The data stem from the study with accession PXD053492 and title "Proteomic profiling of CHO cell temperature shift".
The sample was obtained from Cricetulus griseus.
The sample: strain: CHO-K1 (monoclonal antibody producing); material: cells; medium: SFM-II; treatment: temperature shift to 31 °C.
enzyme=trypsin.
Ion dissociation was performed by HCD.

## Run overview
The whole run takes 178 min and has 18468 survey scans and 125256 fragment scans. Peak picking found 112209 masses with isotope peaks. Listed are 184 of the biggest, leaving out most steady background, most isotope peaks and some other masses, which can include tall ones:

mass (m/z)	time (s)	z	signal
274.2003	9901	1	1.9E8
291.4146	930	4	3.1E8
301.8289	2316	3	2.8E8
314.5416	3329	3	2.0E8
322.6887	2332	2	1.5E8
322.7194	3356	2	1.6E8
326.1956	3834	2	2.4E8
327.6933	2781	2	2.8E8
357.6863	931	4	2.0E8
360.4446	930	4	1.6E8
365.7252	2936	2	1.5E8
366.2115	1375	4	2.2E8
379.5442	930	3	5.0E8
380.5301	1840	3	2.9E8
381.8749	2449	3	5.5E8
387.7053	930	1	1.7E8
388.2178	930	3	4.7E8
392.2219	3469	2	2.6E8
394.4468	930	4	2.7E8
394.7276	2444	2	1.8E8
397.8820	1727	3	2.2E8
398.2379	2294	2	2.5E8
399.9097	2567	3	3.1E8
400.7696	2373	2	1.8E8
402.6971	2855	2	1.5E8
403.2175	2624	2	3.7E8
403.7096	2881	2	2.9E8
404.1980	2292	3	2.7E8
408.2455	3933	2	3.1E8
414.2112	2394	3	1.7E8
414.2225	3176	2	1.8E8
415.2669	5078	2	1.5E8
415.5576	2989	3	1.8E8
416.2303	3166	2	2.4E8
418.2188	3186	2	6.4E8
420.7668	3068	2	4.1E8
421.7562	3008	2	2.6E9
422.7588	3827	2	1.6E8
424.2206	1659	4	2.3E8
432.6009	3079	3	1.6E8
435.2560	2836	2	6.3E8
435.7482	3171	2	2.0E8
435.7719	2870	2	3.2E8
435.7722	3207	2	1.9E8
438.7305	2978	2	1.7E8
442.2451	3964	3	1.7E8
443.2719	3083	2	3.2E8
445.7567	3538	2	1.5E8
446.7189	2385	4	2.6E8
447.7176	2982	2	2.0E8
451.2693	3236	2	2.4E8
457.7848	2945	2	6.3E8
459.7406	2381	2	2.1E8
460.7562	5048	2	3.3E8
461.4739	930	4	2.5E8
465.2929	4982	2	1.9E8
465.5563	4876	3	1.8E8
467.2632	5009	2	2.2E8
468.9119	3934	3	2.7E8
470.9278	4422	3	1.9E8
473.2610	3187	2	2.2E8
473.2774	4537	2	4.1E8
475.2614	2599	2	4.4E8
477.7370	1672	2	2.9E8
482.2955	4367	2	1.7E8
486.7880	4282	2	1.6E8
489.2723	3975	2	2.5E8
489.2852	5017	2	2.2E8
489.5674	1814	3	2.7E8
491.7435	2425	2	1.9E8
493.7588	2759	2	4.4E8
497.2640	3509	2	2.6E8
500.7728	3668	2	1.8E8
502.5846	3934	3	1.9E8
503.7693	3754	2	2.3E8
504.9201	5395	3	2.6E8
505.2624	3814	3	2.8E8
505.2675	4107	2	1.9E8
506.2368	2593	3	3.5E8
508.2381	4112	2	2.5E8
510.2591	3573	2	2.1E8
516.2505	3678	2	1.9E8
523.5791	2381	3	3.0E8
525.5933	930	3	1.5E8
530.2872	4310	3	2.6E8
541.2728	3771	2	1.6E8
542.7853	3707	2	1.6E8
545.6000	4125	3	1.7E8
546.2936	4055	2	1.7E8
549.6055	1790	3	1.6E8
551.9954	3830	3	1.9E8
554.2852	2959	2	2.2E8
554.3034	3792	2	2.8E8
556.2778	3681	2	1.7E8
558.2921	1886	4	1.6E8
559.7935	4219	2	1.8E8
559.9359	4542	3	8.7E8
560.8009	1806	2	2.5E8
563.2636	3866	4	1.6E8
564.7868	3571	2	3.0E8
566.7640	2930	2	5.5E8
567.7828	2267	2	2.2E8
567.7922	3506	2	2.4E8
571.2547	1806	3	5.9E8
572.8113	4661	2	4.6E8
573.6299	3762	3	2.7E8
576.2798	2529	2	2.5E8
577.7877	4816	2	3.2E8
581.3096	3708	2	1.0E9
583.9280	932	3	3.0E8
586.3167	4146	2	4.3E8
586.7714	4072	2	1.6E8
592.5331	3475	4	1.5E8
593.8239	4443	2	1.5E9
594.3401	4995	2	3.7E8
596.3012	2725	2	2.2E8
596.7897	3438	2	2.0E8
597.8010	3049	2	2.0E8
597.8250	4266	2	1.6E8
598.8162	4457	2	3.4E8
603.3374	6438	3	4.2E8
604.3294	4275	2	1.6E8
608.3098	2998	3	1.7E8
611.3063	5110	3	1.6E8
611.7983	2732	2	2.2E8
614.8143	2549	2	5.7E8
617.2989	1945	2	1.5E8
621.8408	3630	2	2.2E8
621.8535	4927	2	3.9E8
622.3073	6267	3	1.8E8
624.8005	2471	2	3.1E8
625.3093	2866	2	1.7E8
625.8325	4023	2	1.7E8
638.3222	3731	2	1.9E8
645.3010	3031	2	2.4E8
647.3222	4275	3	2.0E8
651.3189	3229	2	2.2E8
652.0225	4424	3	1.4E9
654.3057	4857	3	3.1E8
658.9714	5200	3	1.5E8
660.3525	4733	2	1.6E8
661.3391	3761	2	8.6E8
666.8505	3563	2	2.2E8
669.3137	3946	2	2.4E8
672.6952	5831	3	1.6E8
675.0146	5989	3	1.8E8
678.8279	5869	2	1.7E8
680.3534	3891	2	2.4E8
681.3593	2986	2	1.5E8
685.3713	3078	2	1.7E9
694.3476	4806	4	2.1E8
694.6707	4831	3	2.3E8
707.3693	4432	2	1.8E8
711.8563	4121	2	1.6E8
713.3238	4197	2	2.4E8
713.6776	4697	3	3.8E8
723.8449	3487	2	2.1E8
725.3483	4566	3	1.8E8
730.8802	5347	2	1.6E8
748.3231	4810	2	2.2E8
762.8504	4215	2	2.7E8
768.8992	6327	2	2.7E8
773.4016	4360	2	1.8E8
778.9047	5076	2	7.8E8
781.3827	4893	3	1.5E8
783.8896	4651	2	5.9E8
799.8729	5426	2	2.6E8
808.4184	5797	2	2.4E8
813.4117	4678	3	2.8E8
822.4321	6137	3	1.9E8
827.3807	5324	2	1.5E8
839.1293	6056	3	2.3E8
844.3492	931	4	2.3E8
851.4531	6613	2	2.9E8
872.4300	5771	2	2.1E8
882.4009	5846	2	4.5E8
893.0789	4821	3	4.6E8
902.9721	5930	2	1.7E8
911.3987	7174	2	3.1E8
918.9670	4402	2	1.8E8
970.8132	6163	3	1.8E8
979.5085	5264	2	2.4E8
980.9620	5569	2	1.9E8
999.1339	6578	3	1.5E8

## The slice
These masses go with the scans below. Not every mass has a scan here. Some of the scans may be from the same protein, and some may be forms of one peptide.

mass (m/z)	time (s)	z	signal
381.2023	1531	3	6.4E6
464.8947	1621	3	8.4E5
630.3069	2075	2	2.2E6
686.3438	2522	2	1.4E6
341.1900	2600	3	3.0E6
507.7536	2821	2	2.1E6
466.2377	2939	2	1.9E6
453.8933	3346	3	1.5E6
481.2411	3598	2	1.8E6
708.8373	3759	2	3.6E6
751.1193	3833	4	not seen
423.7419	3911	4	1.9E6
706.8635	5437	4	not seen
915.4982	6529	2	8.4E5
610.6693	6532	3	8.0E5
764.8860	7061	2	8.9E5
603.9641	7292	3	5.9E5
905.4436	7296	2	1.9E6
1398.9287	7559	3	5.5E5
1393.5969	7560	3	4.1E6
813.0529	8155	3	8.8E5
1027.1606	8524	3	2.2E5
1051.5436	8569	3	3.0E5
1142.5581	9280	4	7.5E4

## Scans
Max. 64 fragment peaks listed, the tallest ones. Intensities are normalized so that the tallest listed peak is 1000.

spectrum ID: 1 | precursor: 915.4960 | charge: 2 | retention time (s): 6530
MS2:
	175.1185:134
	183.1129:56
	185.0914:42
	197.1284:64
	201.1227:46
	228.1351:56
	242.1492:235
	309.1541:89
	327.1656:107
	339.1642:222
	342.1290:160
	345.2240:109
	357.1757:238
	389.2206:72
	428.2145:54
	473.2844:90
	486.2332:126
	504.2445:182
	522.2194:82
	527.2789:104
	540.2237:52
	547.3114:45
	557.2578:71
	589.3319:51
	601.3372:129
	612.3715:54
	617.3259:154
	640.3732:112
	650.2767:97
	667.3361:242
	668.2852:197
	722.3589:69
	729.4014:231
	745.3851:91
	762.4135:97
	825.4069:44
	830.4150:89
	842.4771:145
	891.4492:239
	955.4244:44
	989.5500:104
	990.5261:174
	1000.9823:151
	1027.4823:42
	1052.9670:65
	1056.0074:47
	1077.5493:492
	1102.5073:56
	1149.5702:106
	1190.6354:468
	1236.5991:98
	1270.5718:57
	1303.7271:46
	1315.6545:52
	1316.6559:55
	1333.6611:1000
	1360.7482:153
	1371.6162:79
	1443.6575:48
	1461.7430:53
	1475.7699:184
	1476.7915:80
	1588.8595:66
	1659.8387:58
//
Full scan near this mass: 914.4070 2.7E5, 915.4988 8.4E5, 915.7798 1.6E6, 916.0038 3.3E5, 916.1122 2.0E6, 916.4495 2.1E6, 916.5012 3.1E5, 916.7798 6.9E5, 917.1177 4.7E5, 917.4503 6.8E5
Peak assignments: y1 +R 175.1185; y5 547.3114; y7 +SQ 762.4135; y8 +E 891.4492; y9 +V 990.5261; y10 +S 1077.5493; y11 +L 1190.6354; y12 +I 1303.7271; y13 +G 1360.7482; y14 +D 1475.7699; y15 +L 1588.8595; b3 +AAV 242.1492; b6 +LDG 527.2789; b7 +I 640.3732; y7-NH3 745.3851; a7 612.3715
Leading candidate: AAVLDGILSVESQASTIR
Confidence: near certain, 99%
Protein: AT hook containing transcription factor 1 (Ahctf1, A0A8C2MCJ9)
Another precursor seems to contribute: EVQFLQPEDPTQPSC[Carbamidomethyl]FLQQQGLR/3 at m/z 915.78, with y3 345.2240; b3 357.1757; y4 473.2844; b4 504.2445; y5 601.3372; b5 617.3259; y6 729.4014; y8 989.5500; y11 1333.6611

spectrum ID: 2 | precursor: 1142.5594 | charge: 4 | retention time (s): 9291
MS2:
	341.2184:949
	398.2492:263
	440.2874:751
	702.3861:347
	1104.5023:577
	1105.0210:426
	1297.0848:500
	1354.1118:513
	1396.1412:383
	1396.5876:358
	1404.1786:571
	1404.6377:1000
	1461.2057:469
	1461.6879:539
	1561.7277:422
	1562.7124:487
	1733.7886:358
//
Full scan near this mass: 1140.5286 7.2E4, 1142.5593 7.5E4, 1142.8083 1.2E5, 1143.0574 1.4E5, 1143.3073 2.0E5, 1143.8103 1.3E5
Peak assignments: none
Leading candidate: not identified

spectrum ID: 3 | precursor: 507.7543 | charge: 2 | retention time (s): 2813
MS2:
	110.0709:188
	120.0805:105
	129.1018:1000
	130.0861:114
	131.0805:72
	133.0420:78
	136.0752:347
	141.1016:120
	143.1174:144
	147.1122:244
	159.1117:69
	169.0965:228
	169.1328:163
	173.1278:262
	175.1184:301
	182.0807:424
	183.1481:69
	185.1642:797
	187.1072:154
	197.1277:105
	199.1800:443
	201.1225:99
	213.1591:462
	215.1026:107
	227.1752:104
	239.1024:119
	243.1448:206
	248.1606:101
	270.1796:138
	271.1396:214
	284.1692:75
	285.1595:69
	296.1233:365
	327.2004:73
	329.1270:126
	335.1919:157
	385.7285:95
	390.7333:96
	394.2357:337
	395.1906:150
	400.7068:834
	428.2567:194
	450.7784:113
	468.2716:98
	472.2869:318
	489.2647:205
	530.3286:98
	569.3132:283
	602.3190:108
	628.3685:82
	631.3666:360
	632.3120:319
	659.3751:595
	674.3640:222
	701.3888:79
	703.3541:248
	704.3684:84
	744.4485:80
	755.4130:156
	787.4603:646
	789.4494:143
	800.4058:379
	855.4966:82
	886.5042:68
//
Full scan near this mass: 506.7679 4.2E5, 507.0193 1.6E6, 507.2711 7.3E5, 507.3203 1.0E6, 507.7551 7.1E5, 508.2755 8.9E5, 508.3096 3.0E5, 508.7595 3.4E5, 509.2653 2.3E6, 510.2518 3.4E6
Peak assignments: y1 +R 175.1184; y4 +PLS 472.2869; y5 +C[Carbamidomethyl] 632.3120; y6 +A 703.3541; y7 +P 800.4058; y7^2+ 400.7068; b2 +VD 215.1026; a2 187.1072; immonium C(cam) 133.0420
Leading candidate: VDPAC[Carbamidomethyl]PLSR
Confidence: near certain, 99%
Protein: Poly [ADP-ribose] polymerase (Parp3, G3H896)

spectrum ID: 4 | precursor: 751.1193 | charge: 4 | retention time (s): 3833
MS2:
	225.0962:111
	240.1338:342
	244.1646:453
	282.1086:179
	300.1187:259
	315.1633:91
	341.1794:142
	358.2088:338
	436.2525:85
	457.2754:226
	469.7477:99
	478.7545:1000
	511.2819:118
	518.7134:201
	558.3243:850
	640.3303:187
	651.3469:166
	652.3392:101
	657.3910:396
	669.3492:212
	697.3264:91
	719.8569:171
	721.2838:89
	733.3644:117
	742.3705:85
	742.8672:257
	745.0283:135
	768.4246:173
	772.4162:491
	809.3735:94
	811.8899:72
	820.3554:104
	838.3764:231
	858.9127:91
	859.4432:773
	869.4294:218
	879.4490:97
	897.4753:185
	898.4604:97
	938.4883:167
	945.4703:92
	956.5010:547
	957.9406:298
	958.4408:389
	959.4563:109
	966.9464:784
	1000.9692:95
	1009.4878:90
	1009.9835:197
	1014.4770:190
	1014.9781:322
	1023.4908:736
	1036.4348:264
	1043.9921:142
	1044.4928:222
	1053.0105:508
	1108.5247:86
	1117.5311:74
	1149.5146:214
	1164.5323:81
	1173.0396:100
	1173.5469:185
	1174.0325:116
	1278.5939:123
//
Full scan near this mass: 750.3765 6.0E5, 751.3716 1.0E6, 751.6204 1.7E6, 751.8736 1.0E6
Peak assignments: y2 +PK 244.1646; y3 +N 358.2088; y4 +V 457.2754; y5 +T 558.3243; y6 +V 657.3910; y7 +D 772.4162; y8 +S 859.4432; y9 +P 956.5010; y9^2+ 478.7545; y19^2+ 1053.0105; y20^2+ +E 1117.5311; b6 669.3492; b7 +V 768.4246; b8 +E 897.4753; b14^2+ 809.3735; b15^2+ +V 858.9127; b17^2+ +TD 966.9464; b18^2+ +L 1023.4908; b21^2+ +PSD 1173.0396; y3-NH3 341.1794; y9-H2O 938.4883; y9-H2O^2+ 469.7477; y19-H2O^2+ 1043.9921; y19-NH3^2+ 1044.4928; y20-H2O^2+ 1108.5247; b2-H2O 240.1338; b4-H2O 436.2525; b6-H2O 651.3469; b6-NH3 652.3392; b8-H2O 879.4490; b17-H2O^2+ 957.9406; b17-NH3^2+ 958.4408; b18-H2O^2+ 1014.4770; b18-NH3^2+ 1014.9781; b21-NH3^2+ 1164.5323; int PSD-H2O 282.1086; int PSD 300.1187; int VSQ 315.1633; int PVSQV 511.2819; int PVSQVE 640.3303; int PDNQEH 721.2838; b21^2+ isotope 1173.5469
Leading candidate: EKPVSQVEPDNQEHVTDLPSDVTVNPK
Confidence: near certain, 99%
Protein: AT hook containing transcription factor 1 (Ahctf1, A0A8C2MCJ9)

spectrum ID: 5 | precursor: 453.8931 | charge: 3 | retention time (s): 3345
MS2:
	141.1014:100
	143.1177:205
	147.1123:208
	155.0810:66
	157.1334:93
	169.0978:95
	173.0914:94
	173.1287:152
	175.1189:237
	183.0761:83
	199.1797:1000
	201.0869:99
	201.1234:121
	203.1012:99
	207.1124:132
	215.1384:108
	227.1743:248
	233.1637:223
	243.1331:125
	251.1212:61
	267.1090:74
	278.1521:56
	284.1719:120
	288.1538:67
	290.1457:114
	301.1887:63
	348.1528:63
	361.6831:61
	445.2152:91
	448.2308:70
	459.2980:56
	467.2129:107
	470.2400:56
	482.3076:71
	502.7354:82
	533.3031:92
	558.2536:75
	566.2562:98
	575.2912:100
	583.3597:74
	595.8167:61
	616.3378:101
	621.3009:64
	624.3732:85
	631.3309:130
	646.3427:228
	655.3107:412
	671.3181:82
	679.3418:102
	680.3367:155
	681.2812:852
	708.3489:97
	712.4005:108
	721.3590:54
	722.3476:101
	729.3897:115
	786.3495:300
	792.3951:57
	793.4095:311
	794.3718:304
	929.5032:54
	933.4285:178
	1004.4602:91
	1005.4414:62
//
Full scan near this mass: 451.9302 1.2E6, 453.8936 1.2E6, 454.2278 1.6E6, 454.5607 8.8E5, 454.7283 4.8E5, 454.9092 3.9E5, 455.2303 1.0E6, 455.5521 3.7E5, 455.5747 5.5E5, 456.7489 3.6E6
Peak assignments: y1 +K 147.1123; y2 +H 284.1719; y3^2+ +E 207.1124; y4 +G 470.2400; y6 +GQ 655.3107; y7 +M 786.3495; y8 +F 933.4285; y8^2+ 467.2129; y9 +A 1004.4602; y9^2+ 502.7354; b2 +II 227.1743; y10-H2O^2+ 558.2536; a2 199.1797; p^2+ 680.3367; int EAF 348.1528
Leading candidate: IIEAFMGQGEHK
Confidence: near certain, 99%
Protein: AT hook containing transcription factor 1 (Ahctf1, A0A8C2MCJ9)

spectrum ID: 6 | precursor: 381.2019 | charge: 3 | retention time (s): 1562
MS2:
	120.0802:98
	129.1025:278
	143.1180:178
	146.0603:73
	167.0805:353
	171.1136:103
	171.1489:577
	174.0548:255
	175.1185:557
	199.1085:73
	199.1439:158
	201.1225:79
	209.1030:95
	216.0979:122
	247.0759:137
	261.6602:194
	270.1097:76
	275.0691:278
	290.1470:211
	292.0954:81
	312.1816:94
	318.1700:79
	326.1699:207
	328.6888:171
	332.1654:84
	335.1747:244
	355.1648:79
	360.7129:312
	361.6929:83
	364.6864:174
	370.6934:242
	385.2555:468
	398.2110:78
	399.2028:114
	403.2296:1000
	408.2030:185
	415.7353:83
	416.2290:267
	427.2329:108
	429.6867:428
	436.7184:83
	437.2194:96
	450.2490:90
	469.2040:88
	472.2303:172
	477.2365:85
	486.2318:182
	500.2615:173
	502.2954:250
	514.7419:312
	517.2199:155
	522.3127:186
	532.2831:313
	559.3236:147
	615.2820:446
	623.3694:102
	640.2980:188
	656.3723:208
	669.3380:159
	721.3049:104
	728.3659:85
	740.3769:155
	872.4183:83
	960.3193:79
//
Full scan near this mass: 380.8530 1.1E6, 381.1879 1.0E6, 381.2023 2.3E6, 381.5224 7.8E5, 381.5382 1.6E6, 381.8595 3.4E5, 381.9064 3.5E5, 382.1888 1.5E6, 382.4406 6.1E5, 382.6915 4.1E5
Peak assignments: y1 +R 175.1185; y5 615.2820; y6 +L 728.3659; y6^2+ 364.6864; y7^2+ +S 408.2030; y8 +G 872.4183; y9^2+ +A 472.2303; b2 +VV 199.1439; a2 171.1489; int AGS 216.0979
Leading candidate: VVAGSLDTHSR
Confidence: near certain, 99%
Protein: AT hook containing transcription factor 1 (Ahctf1, A0A8C2MCJ9)

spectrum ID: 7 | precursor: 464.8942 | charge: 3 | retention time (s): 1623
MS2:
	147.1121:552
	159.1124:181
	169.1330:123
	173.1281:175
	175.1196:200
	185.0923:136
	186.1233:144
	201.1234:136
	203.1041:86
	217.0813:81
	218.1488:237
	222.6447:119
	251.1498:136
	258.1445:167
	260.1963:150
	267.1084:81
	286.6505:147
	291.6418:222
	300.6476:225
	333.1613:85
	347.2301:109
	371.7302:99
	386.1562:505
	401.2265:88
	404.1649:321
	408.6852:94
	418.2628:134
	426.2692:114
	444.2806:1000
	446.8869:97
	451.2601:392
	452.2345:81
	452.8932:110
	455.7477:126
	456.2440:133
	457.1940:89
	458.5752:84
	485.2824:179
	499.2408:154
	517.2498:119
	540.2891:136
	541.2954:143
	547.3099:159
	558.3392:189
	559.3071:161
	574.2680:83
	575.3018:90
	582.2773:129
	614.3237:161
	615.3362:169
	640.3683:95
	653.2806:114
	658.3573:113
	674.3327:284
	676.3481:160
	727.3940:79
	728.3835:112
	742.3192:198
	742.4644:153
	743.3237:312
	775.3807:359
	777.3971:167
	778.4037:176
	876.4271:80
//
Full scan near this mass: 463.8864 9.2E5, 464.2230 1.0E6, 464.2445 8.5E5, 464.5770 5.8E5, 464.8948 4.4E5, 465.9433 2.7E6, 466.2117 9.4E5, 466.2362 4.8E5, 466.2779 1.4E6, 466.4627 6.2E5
Peak assignments: y1 +K 147.1121; y2 +L 260.1963; y3 +S 347.2301; y4 +P 444.2806; y4^2+ 222.6447; y5 +D 559.3071; y6 +D 674.3327; y7 +T 775.3807; y8 +T 876.4271; b2 +EH 267.1084; b3 +H 404.1649; b4 +I 517.2498; y4-H2O 426.2692; y5-H2O 541.2954; b3-H2O 386.1562; b4-H2O 499.2408; b5-H2O^2+ 300.6476; b7-H2O^2+ 408.6852; int SL-CO 173.1281; int PS 185.0923; int SL 201.1234; int TT 203.1041; int TD 217.0813; int HI 251.1498
Leading candidate: EHHITTDDPSLK
Confidence: near certain, 99%
Protein: Poly [ADP-ribose] polymerase (Parp3, G3H896)

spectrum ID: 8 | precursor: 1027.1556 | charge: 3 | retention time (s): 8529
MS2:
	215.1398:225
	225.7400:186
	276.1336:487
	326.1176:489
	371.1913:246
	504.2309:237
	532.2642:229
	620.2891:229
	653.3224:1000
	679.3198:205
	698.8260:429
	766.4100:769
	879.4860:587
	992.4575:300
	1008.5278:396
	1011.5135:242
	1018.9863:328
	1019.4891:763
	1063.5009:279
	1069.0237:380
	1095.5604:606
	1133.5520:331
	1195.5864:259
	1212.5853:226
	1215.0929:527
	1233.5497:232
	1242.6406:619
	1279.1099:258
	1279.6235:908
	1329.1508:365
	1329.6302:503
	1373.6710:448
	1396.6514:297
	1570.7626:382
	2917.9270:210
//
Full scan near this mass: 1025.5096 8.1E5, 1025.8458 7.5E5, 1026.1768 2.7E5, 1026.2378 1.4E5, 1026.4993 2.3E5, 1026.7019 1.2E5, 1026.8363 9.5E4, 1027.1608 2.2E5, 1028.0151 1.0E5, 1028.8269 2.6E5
Peak assignments: y5 653.3224; y6 +L 766.4100; y7 +L 879.4860; y8 +E 1008.5278; y9 +S 1095.5604; y10 +F 1242.6406; y11 +M 1373.6710; b9 1063.5009; b9^2+ 532.2642; b12 +FAD 1396.6514; b12^2+ 698.8260
Leading candidate: IDQLHQEQAFADFYMFSELLSDYIR
Confidence: very likely, 90%
Protein: Sorting nexin-2 (Snx2, A0A9J7FG54)

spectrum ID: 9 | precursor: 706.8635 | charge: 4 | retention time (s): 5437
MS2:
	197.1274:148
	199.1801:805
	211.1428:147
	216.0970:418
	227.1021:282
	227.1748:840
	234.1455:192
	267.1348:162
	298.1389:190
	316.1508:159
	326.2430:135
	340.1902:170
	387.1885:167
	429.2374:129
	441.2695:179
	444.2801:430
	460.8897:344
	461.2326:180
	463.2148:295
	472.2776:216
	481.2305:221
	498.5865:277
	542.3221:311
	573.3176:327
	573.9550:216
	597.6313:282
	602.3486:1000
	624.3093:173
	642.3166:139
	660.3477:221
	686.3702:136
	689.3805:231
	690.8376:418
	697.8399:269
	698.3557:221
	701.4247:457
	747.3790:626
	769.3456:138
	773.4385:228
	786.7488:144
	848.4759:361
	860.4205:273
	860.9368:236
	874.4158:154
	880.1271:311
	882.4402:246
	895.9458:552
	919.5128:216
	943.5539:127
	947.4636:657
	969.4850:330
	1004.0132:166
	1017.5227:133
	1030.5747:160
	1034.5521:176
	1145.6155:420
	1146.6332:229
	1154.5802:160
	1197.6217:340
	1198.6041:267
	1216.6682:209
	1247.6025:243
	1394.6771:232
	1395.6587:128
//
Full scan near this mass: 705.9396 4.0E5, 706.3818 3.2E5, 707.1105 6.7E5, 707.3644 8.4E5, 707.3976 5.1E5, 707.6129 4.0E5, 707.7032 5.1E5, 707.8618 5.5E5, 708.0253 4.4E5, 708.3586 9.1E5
Peak assignments: y2 +SK 234.1455; y4 +PI 444.2801; y6 +GT 602.3486; y7 +V 701.4247; y8 +F 848.4759; y9 +A 919.5128; y11 +PE 1145.6155; y11^2+ 573.3176; y25^3+ 880.1271; y25^4+ 660.3477; b10 969.4850; y10-H2O 1030.5747; int PEA 298.1389
Leading candidate: ADPPSPAVHPFSHPELPEAFVGTPISK
Confidence: very likely, 90%
Protein: AT hook containing transcription factor 1 (Ahctf1, A0A8C2MCJ9)

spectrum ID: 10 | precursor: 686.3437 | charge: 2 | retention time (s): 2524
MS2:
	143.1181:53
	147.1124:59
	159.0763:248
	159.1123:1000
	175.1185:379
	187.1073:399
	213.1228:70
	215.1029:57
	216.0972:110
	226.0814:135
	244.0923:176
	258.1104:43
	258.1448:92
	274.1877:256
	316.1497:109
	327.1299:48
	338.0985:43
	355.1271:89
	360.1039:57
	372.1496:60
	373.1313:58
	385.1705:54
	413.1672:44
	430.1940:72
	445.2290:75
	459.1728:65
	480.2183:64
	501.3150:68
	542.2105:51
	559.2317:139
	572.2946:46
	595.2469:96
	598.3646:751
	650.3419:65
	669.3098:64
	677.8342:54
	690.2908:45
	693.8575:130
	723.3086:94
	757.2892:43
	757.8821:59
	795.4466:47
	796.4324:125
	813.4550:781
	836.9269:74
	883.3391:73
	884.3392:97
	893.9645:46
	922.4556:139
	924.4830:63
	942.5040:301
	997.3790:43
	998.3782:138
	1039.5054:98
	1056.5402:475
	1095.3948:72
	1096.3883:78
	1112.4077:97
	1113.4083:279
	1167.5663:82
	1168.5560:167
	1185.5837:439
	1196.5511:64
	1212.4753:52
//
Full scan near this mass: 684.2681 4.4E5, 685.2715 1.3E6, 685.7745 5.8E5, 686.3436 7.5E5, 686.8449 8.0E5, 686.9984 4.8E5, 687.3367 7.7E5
Peak assignments: y1 +R 175.1185; y2 +V 274.1877; y4 +NI 501.3150; y5 +P 598.3646; y7 +QS 813.4550; y8 +E 942.5040; y9 +N 1056.5402; y10 +E 1185.5837; b2 +SV 187.1073; b3 +E 316.1497; b4 +N 430.1940; b5 +E 559.2317; y7-H2O 795.4466; y7-NH3 796.4324; y8-H2O 924.4830; y9-NH3 1039.5054; y10-H2O 1167.5663; y10-NH3 1168.5560; b4-NH3 413.1672; b5-NH3 542.2105; b7-NH3 757.2892; a2 159.1123; p-NH3^2+ 677.8342; int QS 216.0972; int EN-H2O 226.0814; int EN 244.0923; int EQ 258.1104; int NEQ 372.1496
Leading candidate: SVENEQSPNIVR
Confidence: near certain, 99%
Protein: AT hook containing transcription factor 1 (Ahctf1, A0A8C2MCJ9)

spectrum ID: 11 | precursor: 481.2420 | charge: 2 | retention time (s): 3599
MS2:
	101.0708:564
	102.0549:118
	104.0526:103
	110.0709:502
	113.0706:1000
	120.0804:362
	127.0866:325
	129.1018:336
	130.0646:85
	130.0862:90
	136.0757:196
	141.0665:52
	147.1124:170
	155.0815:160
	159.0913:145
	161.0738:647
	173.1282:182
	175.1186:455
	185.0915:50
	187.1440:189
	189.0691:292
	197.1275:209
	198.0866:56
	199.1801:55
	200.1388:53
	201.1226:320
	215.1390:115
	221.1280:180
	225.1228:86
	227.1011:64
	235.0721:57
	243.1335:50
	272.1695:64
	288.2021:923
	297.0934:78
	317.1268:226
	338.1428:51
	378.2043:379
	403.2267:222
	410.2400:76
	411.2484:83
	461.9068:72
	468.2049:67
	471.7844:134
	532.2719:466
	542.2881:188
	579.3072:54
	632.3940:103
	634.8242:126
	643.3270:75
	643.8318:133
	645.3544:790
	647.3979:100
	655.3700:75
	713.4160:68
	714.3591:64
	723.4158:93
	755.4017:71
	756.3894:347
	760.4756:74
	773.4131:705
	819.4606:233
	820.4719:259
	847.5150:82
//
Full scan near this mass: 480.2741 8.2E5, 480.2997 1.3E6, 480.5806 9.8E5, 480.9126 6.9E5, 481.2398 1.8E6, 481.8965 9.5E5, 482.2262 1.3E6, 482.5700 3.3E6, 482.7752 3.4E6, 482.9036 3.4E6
Peak assignments: y1 +R 175.1186; y2 +L 288.2021; y3 +D 403.2267; y4 +E 532.2719; y5 +L 645.3544; y6 +Q 773.4131; b2 +GM 189.0691; b3 +Q 317.1268; y6-H2O 755.4017; y6-NH3 756.3894; y6-H2O^2+ 378.2043; a2 161.0738; int LE-CO 215.1390; int LE-H2O 225.1228; int LE 243.1335; immonium Q 101.0708; immonium E 102.0549; immonium M 104.0526
Leading candidate: GMQLEDLR
Confidence: near certain, 99%
Protein: NF-kappa-B essential modulator (H671_xg20765, A0A061HX16)

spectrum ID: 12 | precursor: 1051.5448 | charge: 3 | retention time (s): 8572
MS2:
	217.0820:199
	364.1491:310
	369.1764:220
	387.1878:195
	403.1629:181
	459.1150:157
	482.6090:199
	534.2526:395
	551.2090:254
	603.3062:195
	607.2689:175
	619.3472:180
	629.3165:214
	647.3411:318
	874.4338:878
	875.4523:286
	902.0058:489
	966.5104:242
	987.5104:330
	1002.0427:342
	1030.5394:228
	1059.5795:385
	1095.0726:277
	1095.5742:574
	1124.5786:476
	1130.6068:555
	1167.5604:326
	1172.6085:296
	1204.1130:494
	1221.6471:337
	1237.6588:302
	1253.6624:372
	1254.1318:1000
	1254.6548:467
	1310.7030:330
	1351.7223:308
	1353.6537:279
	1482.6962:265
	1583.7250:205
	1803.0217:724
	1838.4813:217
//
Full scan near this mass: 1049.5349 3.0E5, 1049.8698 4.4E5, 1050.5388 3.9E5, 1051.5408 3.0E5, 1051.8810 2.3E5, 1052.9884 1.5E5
Peak assignments: y4 551.2090; y7 +PLL 874.4338; y8 +L 987.5104; y9 +H 1124.5786; y10 +L 1237.6588; y15 1803.0217; y15^2+ 902.0058; y16^2+ +E 966.5104; y17^2+ +A 1002.0427; y18^2+ +D 1059.5795; y19^2+ +A 1095.0726; y20^2+ +A 1130.6068; y21^2+ +M[Oxidation] 1204.1130; y22^2+ +V 1253.6624; b4 387.1878; b5 +F 534.2526; b6 +I 647.3411; y22-CH4SO^2+ 1221.6471; b4-H2O 369.1764; a6 619.3472; int SE 217.0820; int SEF 364.1491; int LC[Carbamidomethyl]E 403.1629; y19^2+ isotope 1095.5742
Leading candidate: GISEFIVM[Oxidation]AADAEPLEIILHLPLLC[Carbamidomethyl]EDK
Confidence: near certain, 99%
Protein: NHP2-like protein 1 (LOC100772188, A0A8C2QKX5)

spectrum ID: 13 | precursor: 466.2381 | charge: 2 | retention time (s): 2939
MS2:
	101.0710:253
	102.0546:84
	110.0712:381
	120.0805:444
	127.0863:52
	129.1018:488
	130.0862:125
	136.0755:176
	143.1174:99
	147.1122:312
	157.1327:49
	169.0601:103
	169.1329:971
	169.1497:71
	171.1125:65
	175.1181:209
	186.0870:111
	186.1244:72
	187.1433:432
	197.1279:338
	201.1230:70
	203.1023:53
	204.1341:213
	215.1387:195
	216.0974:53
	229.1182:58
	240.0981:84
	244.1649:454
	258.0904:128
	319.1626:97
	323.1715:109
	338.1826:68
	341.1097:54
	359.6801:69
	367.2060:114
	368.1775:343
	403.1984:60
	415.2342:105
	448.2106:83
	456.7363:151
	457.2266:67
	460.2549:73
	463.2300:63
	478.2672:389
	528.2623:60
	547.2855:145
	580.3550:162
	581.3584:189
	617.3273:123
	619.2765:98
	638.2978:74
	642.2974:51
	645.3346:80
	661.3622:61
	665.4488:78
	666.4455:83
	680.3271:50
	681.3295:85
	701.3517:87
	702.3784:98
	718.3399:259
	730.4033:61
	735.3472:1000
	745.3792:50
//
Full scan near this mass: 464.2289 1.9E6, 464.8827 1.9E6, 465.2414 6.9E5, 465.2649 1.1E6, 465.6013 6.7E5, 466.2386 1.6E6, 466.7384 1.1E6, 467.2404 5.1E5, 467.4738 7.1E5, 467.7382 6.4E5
Peak assignments: y1 +K 147.1122; y4 +PSF 478.2672; y6 +PC[Carbamidomethyl] 735.3472; y6^2+ 368.1775; b2 +PV 197.1279; b6 638.2978; y1-H2O 129.1018; y1-NH3 130.0862; y4-H2O 460.2549; a2 169.1329; immonium F 120.0805
Leading candidate: PVPC[Carbamidomethyl]PSFK
Confidence: very likely, 90%
Protein: Poly [ADP-ribose] polymerase (Parp3, G3H896)

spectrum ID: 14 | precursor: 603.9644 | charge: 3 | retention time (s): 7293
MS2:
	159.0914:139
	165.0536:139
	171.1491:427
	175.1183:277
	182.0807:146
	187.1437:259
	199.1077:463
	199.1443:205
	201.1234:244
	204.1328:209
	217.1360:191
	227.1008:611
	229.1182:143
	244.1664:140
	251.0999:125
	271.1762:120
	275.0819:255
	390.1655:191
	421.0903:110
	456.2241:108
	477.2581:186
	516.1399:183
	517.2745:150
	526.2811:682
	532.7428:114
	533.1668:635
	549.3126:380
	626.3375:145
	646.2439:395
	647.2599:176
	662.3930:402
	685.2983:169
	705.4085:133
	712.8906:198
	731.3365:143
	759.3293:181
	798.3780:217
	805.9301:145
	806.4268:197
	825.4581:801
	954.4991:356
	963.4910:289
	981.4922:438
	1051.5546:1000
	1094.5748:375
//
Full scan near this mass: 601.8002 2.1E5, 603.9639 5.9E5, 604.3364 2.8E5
Peak assignments: y1 +R 175.1183; y4 +NFI 549.3126; y5 +L 662.3930; y6 +Y 825.4581; y7 +E 954.4991; y8 +P 1051.5546; y8^2+ 526.2811; b2 +NC[Carbamidomethyl] 275.0819; b4 +EE 533.1668; b5 +L 646.2439; b6 +I 759.3293; y2-NH3 271.1762; y8-H2O^2+ 517.2745; b4-NH3 516.1399; a6 731.3365; int PE-CO 199.1077; int PE 227.1008; int PEY 390.1655
Leading candidate: NC[Carbamidomethyl]EELIPEYLNFIR
Confidence: near certain, 99%
Protein: a variant or close relative of Heat shock protein HSP 90-alpha (HSP90AA1, P46633)

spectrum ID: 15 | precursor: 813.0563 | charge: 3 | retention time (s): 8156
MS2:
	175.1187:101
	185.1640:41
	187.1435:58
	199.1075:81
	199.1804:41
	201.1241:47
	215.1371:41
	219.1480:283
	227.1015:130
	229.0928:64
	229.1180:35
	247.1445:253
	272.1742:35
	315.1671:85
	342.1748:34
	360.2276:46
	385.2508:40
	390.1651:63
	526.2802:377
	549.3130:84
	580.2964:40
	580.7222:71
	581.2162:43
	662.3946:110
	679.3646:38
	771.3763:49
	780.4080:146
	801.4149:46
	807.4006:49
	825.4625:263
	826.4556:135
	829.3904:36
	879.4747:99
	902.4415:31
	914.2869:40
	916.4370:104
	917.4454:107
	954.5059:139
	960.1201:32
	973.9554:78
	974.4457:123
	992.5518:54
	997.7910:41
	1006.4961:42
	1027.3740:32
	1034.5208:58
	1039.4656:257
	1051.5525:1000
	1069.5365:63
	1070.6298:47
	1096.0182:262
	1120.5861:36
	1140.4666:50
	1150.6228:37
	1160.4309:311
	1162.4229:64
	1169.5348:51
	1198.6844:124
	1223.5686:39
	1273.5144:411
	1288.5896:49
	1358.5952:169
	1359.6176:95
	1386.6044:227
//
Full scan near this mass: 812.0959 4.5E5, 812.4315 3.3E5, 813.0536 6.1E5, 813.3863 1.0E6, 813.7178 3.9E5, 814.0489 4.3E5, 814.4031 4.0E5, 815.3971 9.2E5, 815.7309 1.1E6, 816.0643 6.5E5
Against scan 14, the neutral mass is about 627.28 Da heavier. Shared peaks include scan 14's y1, y4, y5, y6, y7, y8 and y8^2+. Shifted by that mass: that scan's b4 to 1160.4309 (b9 here), b5 to 1273.5144 (b10 here), b6 to 1386.6044 (b11 here).
Peak assignments: y1 +R 175.1187; y4 +NFI 549.3130; y5 +L 662.3946; y6 +Y 825.4625; y7 +E 954.5059; y8 +P 1051.5525; y8^2+ 526.2802; y14^2+ 916.4370; y15^2+ +D 973.9554; y16^2+ +M 1039.4656; y17^2+ +I 1096.0182; y18^2+ +F 1169.5348; b2 +VF 247.1445; b3 +I 360.2276; b9 1160.4309; b10 +L 1273.5144; b11 +I 1386.6044; y8-NH3 1034.5208; a2 219.1480; int PE-CO 199.1075; int PE 227.1015; int PEY 390.1651
Leading candidate: VFIMDNC[Carbamidomethyl]EELIPEYLNFIR + a sodium ion in place of a proton (+21.982 Da) (site open)
Confidence: very likely, 90%
Protein: a variant or close relative of Heat shock protein HSP 90-alpha (HSP90AA1, P46633)

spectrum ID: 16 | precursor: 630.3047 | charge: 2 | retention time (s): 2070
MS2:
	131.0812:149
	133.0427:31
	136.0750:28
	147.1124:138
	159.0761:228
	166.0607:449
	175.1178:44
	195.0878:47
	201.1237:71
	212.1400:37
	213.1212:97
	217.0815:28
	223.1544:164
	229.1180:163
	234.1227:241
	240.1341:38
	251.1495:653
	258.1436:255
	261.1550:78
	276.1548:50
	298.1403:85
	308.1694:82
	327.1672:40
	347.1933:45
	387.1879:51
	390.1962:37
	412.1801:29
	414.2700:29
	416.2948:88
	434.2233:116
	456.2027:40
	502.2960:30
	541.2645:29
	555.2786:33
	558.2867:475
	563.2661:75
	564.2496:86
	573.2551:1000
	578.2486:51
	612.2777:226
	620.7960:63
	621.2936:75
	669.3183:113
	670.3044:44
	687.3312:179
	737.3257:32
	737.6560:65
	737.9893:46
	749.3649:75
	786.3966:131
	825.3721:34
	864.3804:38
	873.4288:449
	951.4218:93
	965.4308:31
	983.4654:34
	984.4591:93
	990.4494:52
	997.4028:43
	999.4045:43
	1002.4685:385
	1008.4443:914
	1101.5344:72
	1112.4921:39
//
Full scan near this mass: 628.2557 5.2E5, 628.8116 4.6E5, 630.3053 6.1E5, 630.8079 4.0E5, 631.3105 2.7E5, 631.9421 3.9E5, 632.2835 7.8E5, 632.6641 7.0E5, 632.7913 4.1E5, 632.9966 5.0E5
Peak assignments: y1 +K 147.1124; y2 +N 261.1550; y3 +E 390.1962; y5 +PA 558.2867; y6 +E 687.3312; y7 +V 786.3966; y8 +S 873.4288; y9 +E 1002.4685; y10 +V 1101.5344; b2 +SA 159.0761; b3 +V 258.1436; b4 +E 387.1879; y5-NH3 541.2645; y6-H2O 669.3183; y6-NH3 670.3044; y9-H2O 984.4591; b3-H2O 240.1341; b5-H2O 456.2027; b6-H2O 555.2786; a2 131.0812; int EPA 298.1403; int PAEN 412.1801
Leading candidate: SAVESVEPAENK
Confidence: near certain, 99%
Protein: Signal recognition particle 14 kDa protein (I79_010204, G3HHU4)

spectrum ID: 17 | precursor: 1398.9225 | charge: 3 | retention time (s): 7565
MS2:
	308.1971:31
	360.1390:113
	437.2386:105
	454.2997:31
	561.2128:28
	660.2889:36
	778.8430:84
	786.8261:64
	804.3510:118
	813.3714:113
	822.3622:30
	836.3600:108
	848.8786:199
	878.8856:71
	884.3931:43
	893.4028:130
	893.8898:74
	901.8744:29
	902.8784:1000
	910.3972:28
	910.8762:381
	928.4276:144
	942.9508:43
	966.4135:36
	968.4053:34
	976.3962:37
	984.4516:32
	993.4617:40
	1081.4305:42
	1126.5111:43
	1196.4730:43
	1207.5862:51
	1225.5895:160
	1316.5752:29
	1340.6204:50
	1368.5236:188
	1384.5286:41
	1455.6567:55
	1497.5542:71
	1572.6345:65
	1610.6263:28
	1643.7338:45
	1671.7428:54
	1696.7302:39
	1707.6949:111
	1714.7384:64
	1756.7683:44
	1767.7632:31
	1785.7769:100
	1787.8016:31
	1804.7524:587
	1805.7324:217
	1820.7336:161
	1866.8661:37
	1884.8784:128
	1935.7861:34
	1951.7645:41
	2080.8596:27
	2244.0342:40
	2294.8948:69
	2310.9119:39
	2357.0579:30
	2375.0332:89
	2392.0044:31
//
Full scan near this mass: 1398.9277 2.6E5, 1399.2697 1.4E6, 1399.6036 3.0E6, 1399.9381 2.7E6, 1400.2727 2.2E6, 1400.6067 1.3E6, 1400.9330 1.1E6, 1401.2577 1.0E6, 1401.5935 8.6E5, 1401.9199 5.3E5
Peak assignments: y8 966.4135; y9 +D 1081.4305; y10 +D 1196.4730; y12 +GD 1368.5236; y13 +E 1497.5542; y14 +L 1610.6263; y15 +P 1707.6949; y16 +P 1804.7524; y16^2+ 902.8784; y17 +M[Oxidation] 1951.7645; y17^2+ 976.3962; y18 +E 2080.8596; y20 +TE 2310.9119; b5 454.2997; b9 928.4276; b11 +PT 1126.5111; b12 +V 1225.5895; b13 +D 1340.6204; b14 +D 1455.6567; b16 +TS 1643.7338; b17 +A 1714.7384; b18 +A 1785.7769; b19 +V 1884.8784; b22 +TEE 2244.0342; y16-H2O^2+ 893.8898; y21-H2O 2392.0044; b9-H2O 910.3972; b12-H2O 1207.5862; b17-H2O 1696.7302; b18-H2O 1767.7632; b19-H2O 1866.8661; int PPL 308.1971; int TEE 360.1390; int PPLE 437.2386
Leading candidate: LGLGIDEDDPTVDDTSAAVTEEM[Oxidation]PPLEGDDDTSRMEEVD
Confidence: near certain, 99%
Protein: Heat shock protein HSP 90-alpha (HSP90AA1, P46633)

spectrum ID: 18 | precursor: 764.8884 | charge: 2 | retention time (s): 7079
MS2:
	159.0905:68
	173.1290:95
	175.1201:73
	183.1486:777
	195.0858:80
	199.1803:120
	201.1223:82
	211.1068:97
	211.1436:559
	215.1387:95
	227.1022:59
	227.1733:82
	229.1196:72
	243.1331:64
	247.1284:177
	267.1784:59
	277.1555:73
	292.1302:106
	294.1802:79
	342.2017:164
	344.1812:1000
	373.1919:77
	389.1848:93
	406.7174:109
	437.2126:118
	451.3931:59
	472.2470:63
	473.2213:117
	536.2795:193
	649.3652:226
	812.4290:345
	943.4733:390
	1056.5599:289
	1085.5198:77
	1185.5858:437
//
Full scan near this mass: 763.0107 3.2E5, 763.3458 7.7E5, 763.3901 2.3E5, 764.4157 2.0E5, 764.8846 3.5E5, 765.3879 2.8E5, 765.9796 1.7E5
Peak assignments: y2 +ID 247.1284; y3 +P 344.1812; y4 +E 473.2213; b2 +HG 195.0858; b4 +LE 437.2126; b5 +V 536.2795; b6 +I 649.3652; b7 +Y 812.4290; b7^2+ 406.7174; b8 +M 943.4733; b8^2+ 472.2470; b9 +I 1056.5599; b10 +E 1185.5858; y2-H2O 229.1196; int PI-CO 183.1486; int PI 211.1436; int LE-CO 215.1387; int EP 227.1022; int LE 243.1331; int IY 277.1555; int LEV 342.2017
Leading candidate: HGLEVIYMIEPID
Confidence: near certain, 99%
Protein: Heat shock protein HSP 90-alpha (HSP90AA1, P46633)

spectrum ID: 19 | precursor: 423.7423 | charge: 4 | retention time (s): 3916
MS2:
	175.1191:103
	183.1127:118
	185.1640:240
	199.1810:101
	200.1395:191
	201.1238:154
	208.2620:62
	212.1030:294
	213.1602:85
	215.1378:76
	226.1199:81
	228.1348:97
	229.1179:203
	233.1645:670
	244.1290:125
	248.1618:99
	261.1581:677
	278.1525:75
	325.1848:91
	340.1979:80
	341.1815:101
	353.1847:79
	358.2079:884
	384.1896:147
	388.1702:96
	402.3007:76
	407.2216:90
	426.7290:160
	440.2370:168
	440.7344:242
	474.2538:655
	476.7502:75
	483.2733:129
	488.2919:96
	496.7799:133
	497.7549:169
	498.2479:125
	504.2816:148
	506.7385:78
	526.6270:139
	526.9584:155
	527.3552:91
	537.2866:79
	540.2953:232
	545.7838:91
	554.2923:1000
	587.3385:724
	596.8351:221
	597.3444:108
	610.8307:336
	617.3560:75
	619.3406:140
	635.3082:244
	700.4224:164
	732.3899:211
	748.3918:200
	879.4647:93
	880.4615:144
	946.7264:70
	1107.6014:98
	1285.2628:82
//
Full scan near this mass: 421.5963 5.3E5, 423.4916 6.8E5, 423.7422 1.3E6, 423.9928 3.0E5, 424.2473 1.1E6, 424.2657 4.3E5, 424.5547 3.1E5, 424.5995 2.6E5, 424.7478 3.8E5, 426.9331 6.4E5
Peak assignments: y2 +NK 261.1581; y3 +P 358.2079; y13^3+ 488.2919; y14^3+ +D 526.6270; b2 +LD 229.1179; b8 880.4615; b8^2+ 440.7344; b10 +IN 1107.6014; b10^2+ 554.2923; b11^2+ +I 610.8307; y2-NH3 244.1290; y3-H2O 340.1979; y3-NH3 341.1815; y10-NH3^2+ 587.3385; b10-NH3^2+ 545.7838; a2 201.1238; int IN-CO 200.1395; int PN 212.1030; int IN 228.1348; y14^3+ isotope 526.9584
Leading candidate: LDSGKELHINIIPNK with an M+1 precursor
Confidence: toss-up, 50%
Runners-up: LDSGKELHINLIPNK with an M+1 precursor (toss-up, 50%)
The sequence fits with Ile and with Leu.
Protein: Heat shock protein HSP 90-alpha (HSP90AA1, P46633)

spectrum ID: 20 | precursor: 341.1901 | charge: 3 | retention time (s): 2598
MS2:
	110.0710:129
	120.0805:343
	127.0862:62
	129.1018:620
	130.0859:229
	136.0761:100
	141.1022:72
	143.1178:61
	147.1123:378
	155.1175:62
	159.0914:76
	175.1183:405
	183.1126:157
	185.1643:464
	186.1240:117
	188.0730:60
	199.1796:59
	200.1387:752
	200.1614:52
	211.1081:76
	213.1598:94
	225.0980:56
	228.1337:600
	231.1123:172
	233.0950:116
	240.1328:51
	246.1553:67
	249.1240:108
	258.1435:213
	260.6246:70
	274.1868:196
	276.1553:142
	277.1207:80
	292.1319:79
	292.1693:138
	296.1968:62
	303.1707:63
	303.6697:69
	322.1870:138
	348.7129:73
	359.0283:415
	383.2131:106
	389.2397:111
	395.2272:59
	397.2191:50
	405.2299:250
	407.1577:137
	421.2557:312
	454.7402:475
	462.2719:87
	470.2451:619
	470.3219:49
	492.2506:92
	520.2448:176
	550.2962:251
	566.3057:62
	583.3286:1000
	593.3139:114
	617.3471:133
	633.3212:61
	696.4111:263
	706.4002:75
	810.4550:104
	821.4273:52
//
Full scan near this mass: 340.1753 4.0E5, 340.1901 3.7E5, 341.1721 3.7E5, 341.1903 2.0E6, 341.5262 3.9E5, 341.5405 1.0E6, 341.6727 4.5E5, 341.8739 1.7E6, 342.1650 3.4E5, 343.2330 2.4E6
Peak assignments: y1 +K 147.1123; y2 +E 276.1553; y3 +L 389.2397; y5 +DI 617.3471; y7^2+ +M[Dioxidation]K 454.7402; b2 +IM[Dioxidation] 277.1207; b4 +KD 520.2448; b4^2+ 260.6246; b5 +I 633.3212; y1-H2O 129.1018; y1-NH3 130.0859; y2-H2O 258.1435; a2 249.1240; a4 492.2506
Leading candidate: IM[Dioxidation]KDILEK
Confidence: very likely, 90%
Protein: Heat shock protein HSP 90-alpha (HSP90AA1, P46633)

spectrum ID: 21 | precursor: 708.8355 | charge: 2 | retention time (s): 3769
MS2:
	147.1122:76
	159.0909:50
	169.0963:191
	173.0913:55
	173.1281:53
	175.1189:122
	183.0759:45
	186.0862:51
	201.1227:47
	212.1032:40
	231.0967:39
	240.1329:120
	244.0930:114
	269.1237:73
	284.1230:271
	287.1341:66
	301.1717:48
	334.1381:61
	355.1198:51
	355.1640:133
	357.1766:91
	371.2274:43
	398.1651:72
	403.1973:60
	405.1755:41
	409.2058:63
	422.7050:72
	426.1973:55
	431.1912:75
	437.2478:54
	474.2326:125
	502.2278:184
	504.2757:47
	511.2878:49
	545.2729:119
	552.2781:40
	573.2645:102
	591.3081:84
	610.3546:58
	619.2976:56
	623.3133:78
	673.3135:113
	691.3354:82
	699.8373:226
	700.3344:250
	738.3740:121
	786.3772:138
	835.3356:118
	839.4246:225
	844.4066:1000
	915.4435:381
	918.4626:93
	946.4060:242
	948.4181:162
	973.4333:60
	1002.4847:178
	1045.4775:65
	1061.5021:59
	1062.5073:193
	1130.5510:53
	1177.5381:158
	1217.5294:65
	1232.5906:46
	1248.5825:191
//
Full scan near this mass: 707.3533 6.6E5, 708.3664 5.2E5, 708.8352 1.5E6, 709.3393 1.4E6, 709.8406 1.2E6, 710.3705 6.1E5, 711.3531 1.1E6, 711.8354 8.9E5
Peak assignments: y1 +R 175.1189; y5 619.2976; y7 +PQ 844.4066; y7^2+ 422.7050; y8 +A 915.4435; y9 +F 1062.5073; y10 +D 1177.5381; y11 +A 1248.5825; y12^2+ +P 673.3135; b2 +AP 169.0963; b3 +A 240.1329; b4 +D 355.1640; b5 +F 502.2278; b6 +A 573.2645; y9-NH3 1045.4775; a5 474.2326; a6 545.2729; p-H2O^2+ 699.8373; p-NH3^2+ 700.3344; int PAD 284.1230; int ADF 334.1381; int ADFA 405.1755; int PADF 431.1912
Leading candidate: APADFAPQC[Carbamidomethyl]LNGR
Confidence: near certain, 99%
Protein: DNA-directed RNA polymerase I subunit RPA34 (A0A8C2N2E4)

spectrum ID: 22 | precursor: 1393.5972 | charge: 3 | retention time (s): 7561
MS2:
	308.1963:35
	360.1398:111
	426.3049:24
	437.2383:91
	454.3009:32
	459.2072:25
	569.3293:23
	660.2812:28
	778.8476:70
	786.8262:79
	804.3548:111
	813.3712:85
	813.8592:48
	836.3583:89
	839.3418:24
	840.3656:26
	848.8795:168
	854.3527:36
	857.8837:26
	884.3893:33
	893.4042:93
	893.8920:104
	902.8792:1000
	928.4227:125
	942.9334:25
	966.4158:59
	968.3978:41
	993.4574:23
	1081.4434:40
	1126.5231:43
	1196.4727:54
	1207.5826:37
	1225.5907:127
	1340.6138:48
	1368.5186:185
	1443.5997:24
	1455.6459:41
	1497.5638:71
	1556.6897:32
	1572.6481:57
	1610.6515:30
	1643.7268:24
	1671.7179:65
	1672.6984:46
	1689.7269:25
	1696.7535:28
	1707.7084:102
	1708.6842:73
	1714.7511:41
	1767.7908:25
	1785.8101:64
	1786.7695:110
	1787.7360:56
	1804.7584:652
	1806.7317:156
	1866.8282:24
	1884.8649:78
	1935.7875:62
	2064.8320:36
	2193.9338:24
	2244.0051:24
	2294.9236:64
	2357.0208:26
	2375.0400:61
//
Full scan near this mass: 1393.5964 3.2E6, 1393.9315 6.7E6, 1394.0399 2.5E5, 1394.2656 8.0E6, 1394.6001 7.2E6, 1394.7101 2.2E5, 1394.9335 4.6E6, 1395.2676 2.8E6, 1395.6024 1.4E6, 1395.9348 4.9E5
Relative to scan 17, the neutral mass is about 15.98 Da lighter. The peaks in common include that scan's y9, y10, y12, y13, y14, y15, y16 and y16^2+. Shifted by that mass, divided by the ion's charge: that scan's y17 to 1935.7875, y17^2+ to 968.3978, y20 to 2294.9236.
Peak assignments: y8 966.4158; y9 +D 1081.4434; y10 +D 1196.4727; y12 +GD 1368.5186; y13 +E 1497.5638; y14 +L 1610.6515; y15 +P 1707.7084; y15^2+ 854.3527; y16 +P 1804.7584; y16^2+ 902.8792; y17 +M 1935.7875; y17^2+ 968.3978; y18 +E 2064.8320; y20 +TE 2294.9236; b5 454.3009; b6 +D 569.3293; b9 +EDD 928.4227; b11 +PT 1126.5231; b12 +V 1225.5907; b13 +D 1340.6138; b14 +D 1455.6459; b15 +T 1556.6897; b16 +S 1643.7268; b17 +A 1714.7511; b18 +A 1785.8101; b19 +V 1884.8649; b22 +TEE 2244.0051; b23 +M 2375.0400; y16-NH3 1787.7360; b12-H2O 1207.5826; b17-H2O 1696.7535; b18-H2O 1767.7908; b23-H2O 2357.0208; a5 426.3049; int PPL 308.1963; int TEE 360.1398; int PPLE 437.2383; int VTEE 459.2072
Leading candidate: LGLGIDEDDPTVDDTSAAVTEEMPPLEGDDDTSRMEEVD
Confidence: near certain, 99%
Protein: Heat shock protein HSP 90-alpha (HSP90AA1, P46633)

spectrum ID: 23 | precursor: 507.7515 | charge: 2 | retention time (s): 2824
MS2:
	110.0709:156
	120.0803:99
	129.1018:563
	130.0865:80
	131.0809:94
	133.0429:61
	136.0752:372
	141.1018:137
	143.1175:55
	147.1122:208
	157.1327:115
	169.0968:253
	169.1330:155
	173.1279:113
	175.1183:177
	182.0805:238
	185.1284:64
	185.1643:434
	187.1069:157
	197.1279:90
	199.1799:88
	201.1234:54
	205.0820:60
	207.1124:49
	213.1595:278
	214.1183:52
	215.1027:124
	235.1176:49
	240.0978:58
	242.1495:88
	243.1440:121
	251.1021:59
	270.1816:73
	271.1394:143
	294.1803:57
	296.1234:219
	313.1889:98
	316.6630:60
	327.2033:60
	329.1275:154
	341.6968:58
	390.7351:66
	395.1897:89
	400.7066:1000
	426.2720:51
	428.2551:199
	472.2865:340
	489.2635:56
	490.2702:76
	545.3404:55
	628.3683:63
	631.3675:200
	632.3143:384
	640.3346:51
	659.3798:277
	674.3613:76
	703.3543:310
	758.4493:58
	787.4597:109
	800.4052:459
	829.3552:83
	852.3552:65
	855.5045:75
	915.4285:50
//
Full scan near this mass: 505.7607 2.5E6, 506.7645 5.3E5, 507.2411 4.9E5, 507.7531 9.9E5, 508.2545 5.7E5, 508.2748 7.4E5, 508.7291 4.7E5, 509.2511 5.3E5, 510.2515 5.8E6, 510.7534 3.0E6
The same precursor as scan 3 and at about the same time. Shared peaks include that scan's b2, y1, y4, y5, y6, y7 and y7^2+.
Peak assignments: y1 +R 175.1183; y4 +PLS 472.2865; y5 +C[Carbamidomethyl] 632.3143; y5^2+ 316.6630; y6 +A 703.3543; y7 +P 800.4052; y7^2+ 400.7066; y8 +D 915.4285; b2 +VD 215.1027; a2 187.1069; int PAC[Carbamidomethyl] 329.1275; immonium C(cam) 133.0429
Leading candidate: VDPAC[Carbamidomethyl]PLSR
Confidence: near certain, 99%
Protein: Poly [ADP-ribose] polymerase (Parp3, G3H896)

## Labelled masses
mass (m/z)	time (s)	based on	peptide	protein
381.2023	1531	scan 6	VVAGSLDTHSR	Ahctf1
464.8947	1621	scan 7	EHHITTDDPSLK	Parp3
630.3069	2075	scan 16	SAVESVEPAENK	Signal recognition particle 14 kDa protein (G3HHU4)
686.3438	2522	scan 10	SVENEQSPNIVR	Ahctf1
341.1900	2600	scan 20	IM[Dioxidation]KDILEK	HSP90AA1
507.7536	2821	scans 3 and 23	VDPAC[Carbamidomethyl]PLSR	Parp3
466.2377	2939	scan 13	PVPC[Carbamidomethyl]PSFK	Parp3
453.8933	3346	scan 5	IIEAFMGQGEHK	Ahctf1
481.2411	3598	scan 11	GMQLEDLR	NF-kappa-B essential modulator (A0A061HX16)
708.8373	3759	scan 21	APADFAPQC[Carbamidomethyl]LNGR	DNA-directed RNA polymerase I subunit RPA34 (A0A8C2N2E4)
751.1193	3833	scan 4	EKPVSQVEPDNQEHVTDLPSDVTVNPK	Ahctf1
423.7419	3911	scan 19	LDSGKELHINIIPNK with an M+1 precursor (I or L uncertain)	HSP90AA1
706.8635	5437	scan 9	ADPPSPAVHPFSHPELPEAFVGTPISK	Ahctf1
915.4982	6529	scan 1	AAVLDGILSVESQASTIR	Ahctf1
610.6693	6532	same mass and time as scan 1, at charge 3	AAVLDGILSVESQASTIR	Ahctf1
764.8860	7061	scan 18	HGLEVIYMIEPID	HSP90AA1
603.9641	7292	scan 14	NC[Carbamidomethyl]EELIPEYLNFIR	a variant or close relative of HSP90AA1
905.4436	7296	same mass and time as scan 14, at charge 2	NC[Carbamidomethyl]EELIPEYLNFIR	a variant or close relative of HSP90AA1
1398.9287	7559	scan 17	LGLGIDEDDPTVDDTSAAVTEEM[Oxidation]PPLEGDDDTSRMEEVD	HSP90AA1
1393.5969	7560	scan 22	LGLGIDEDDPTVDDTSAAVTEEMPPLEGDDDTSRMEEVD	HSP90AA1
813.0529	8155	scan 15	VFIMDNC[Carbamidomethyl]EELIPEYLNFIR plus a sodium ion in place of a proton (+21.982 Da), site not determined	a variant or close relative of HSP90AA1
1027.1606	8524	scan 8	IDQLHQEQAFADFYMFSELLSDYIR	Snx2
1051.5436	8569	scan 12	GISEFIVM[Oxidation]AADAEPLEIILHLPLLC[Carbamidomethyl]EDK	NHP2-like protein 1 (A0A8C2QKX5)
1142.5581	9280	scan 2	unknown	-

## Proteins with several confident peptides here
- Scans 1, 4, 5, 6, 9 and 10: 6 peptides of AT hook containing transcription factor 1 (Ahctf1, A0A8C2MCJ9). These scans cover residues 846-857, 1083-1109, 1298-1308, 1432-1449, 1624-1650 and 1863-1874 of its 2241 residues.
- Scans 3, 7, 13 and 23: 3 peptides of Poly [ADP-ribose] polymerase (Parp3, G3H896). These scans cover residues 46-54, 443-454 and 493-500 of its 527 residues.
- Scans 14, 15, 17, 18, 19, 20 and 22: 6 peptides of Heat shock protein HSP 90-alpha (HSP90AA1, P46633) or of its close relatives.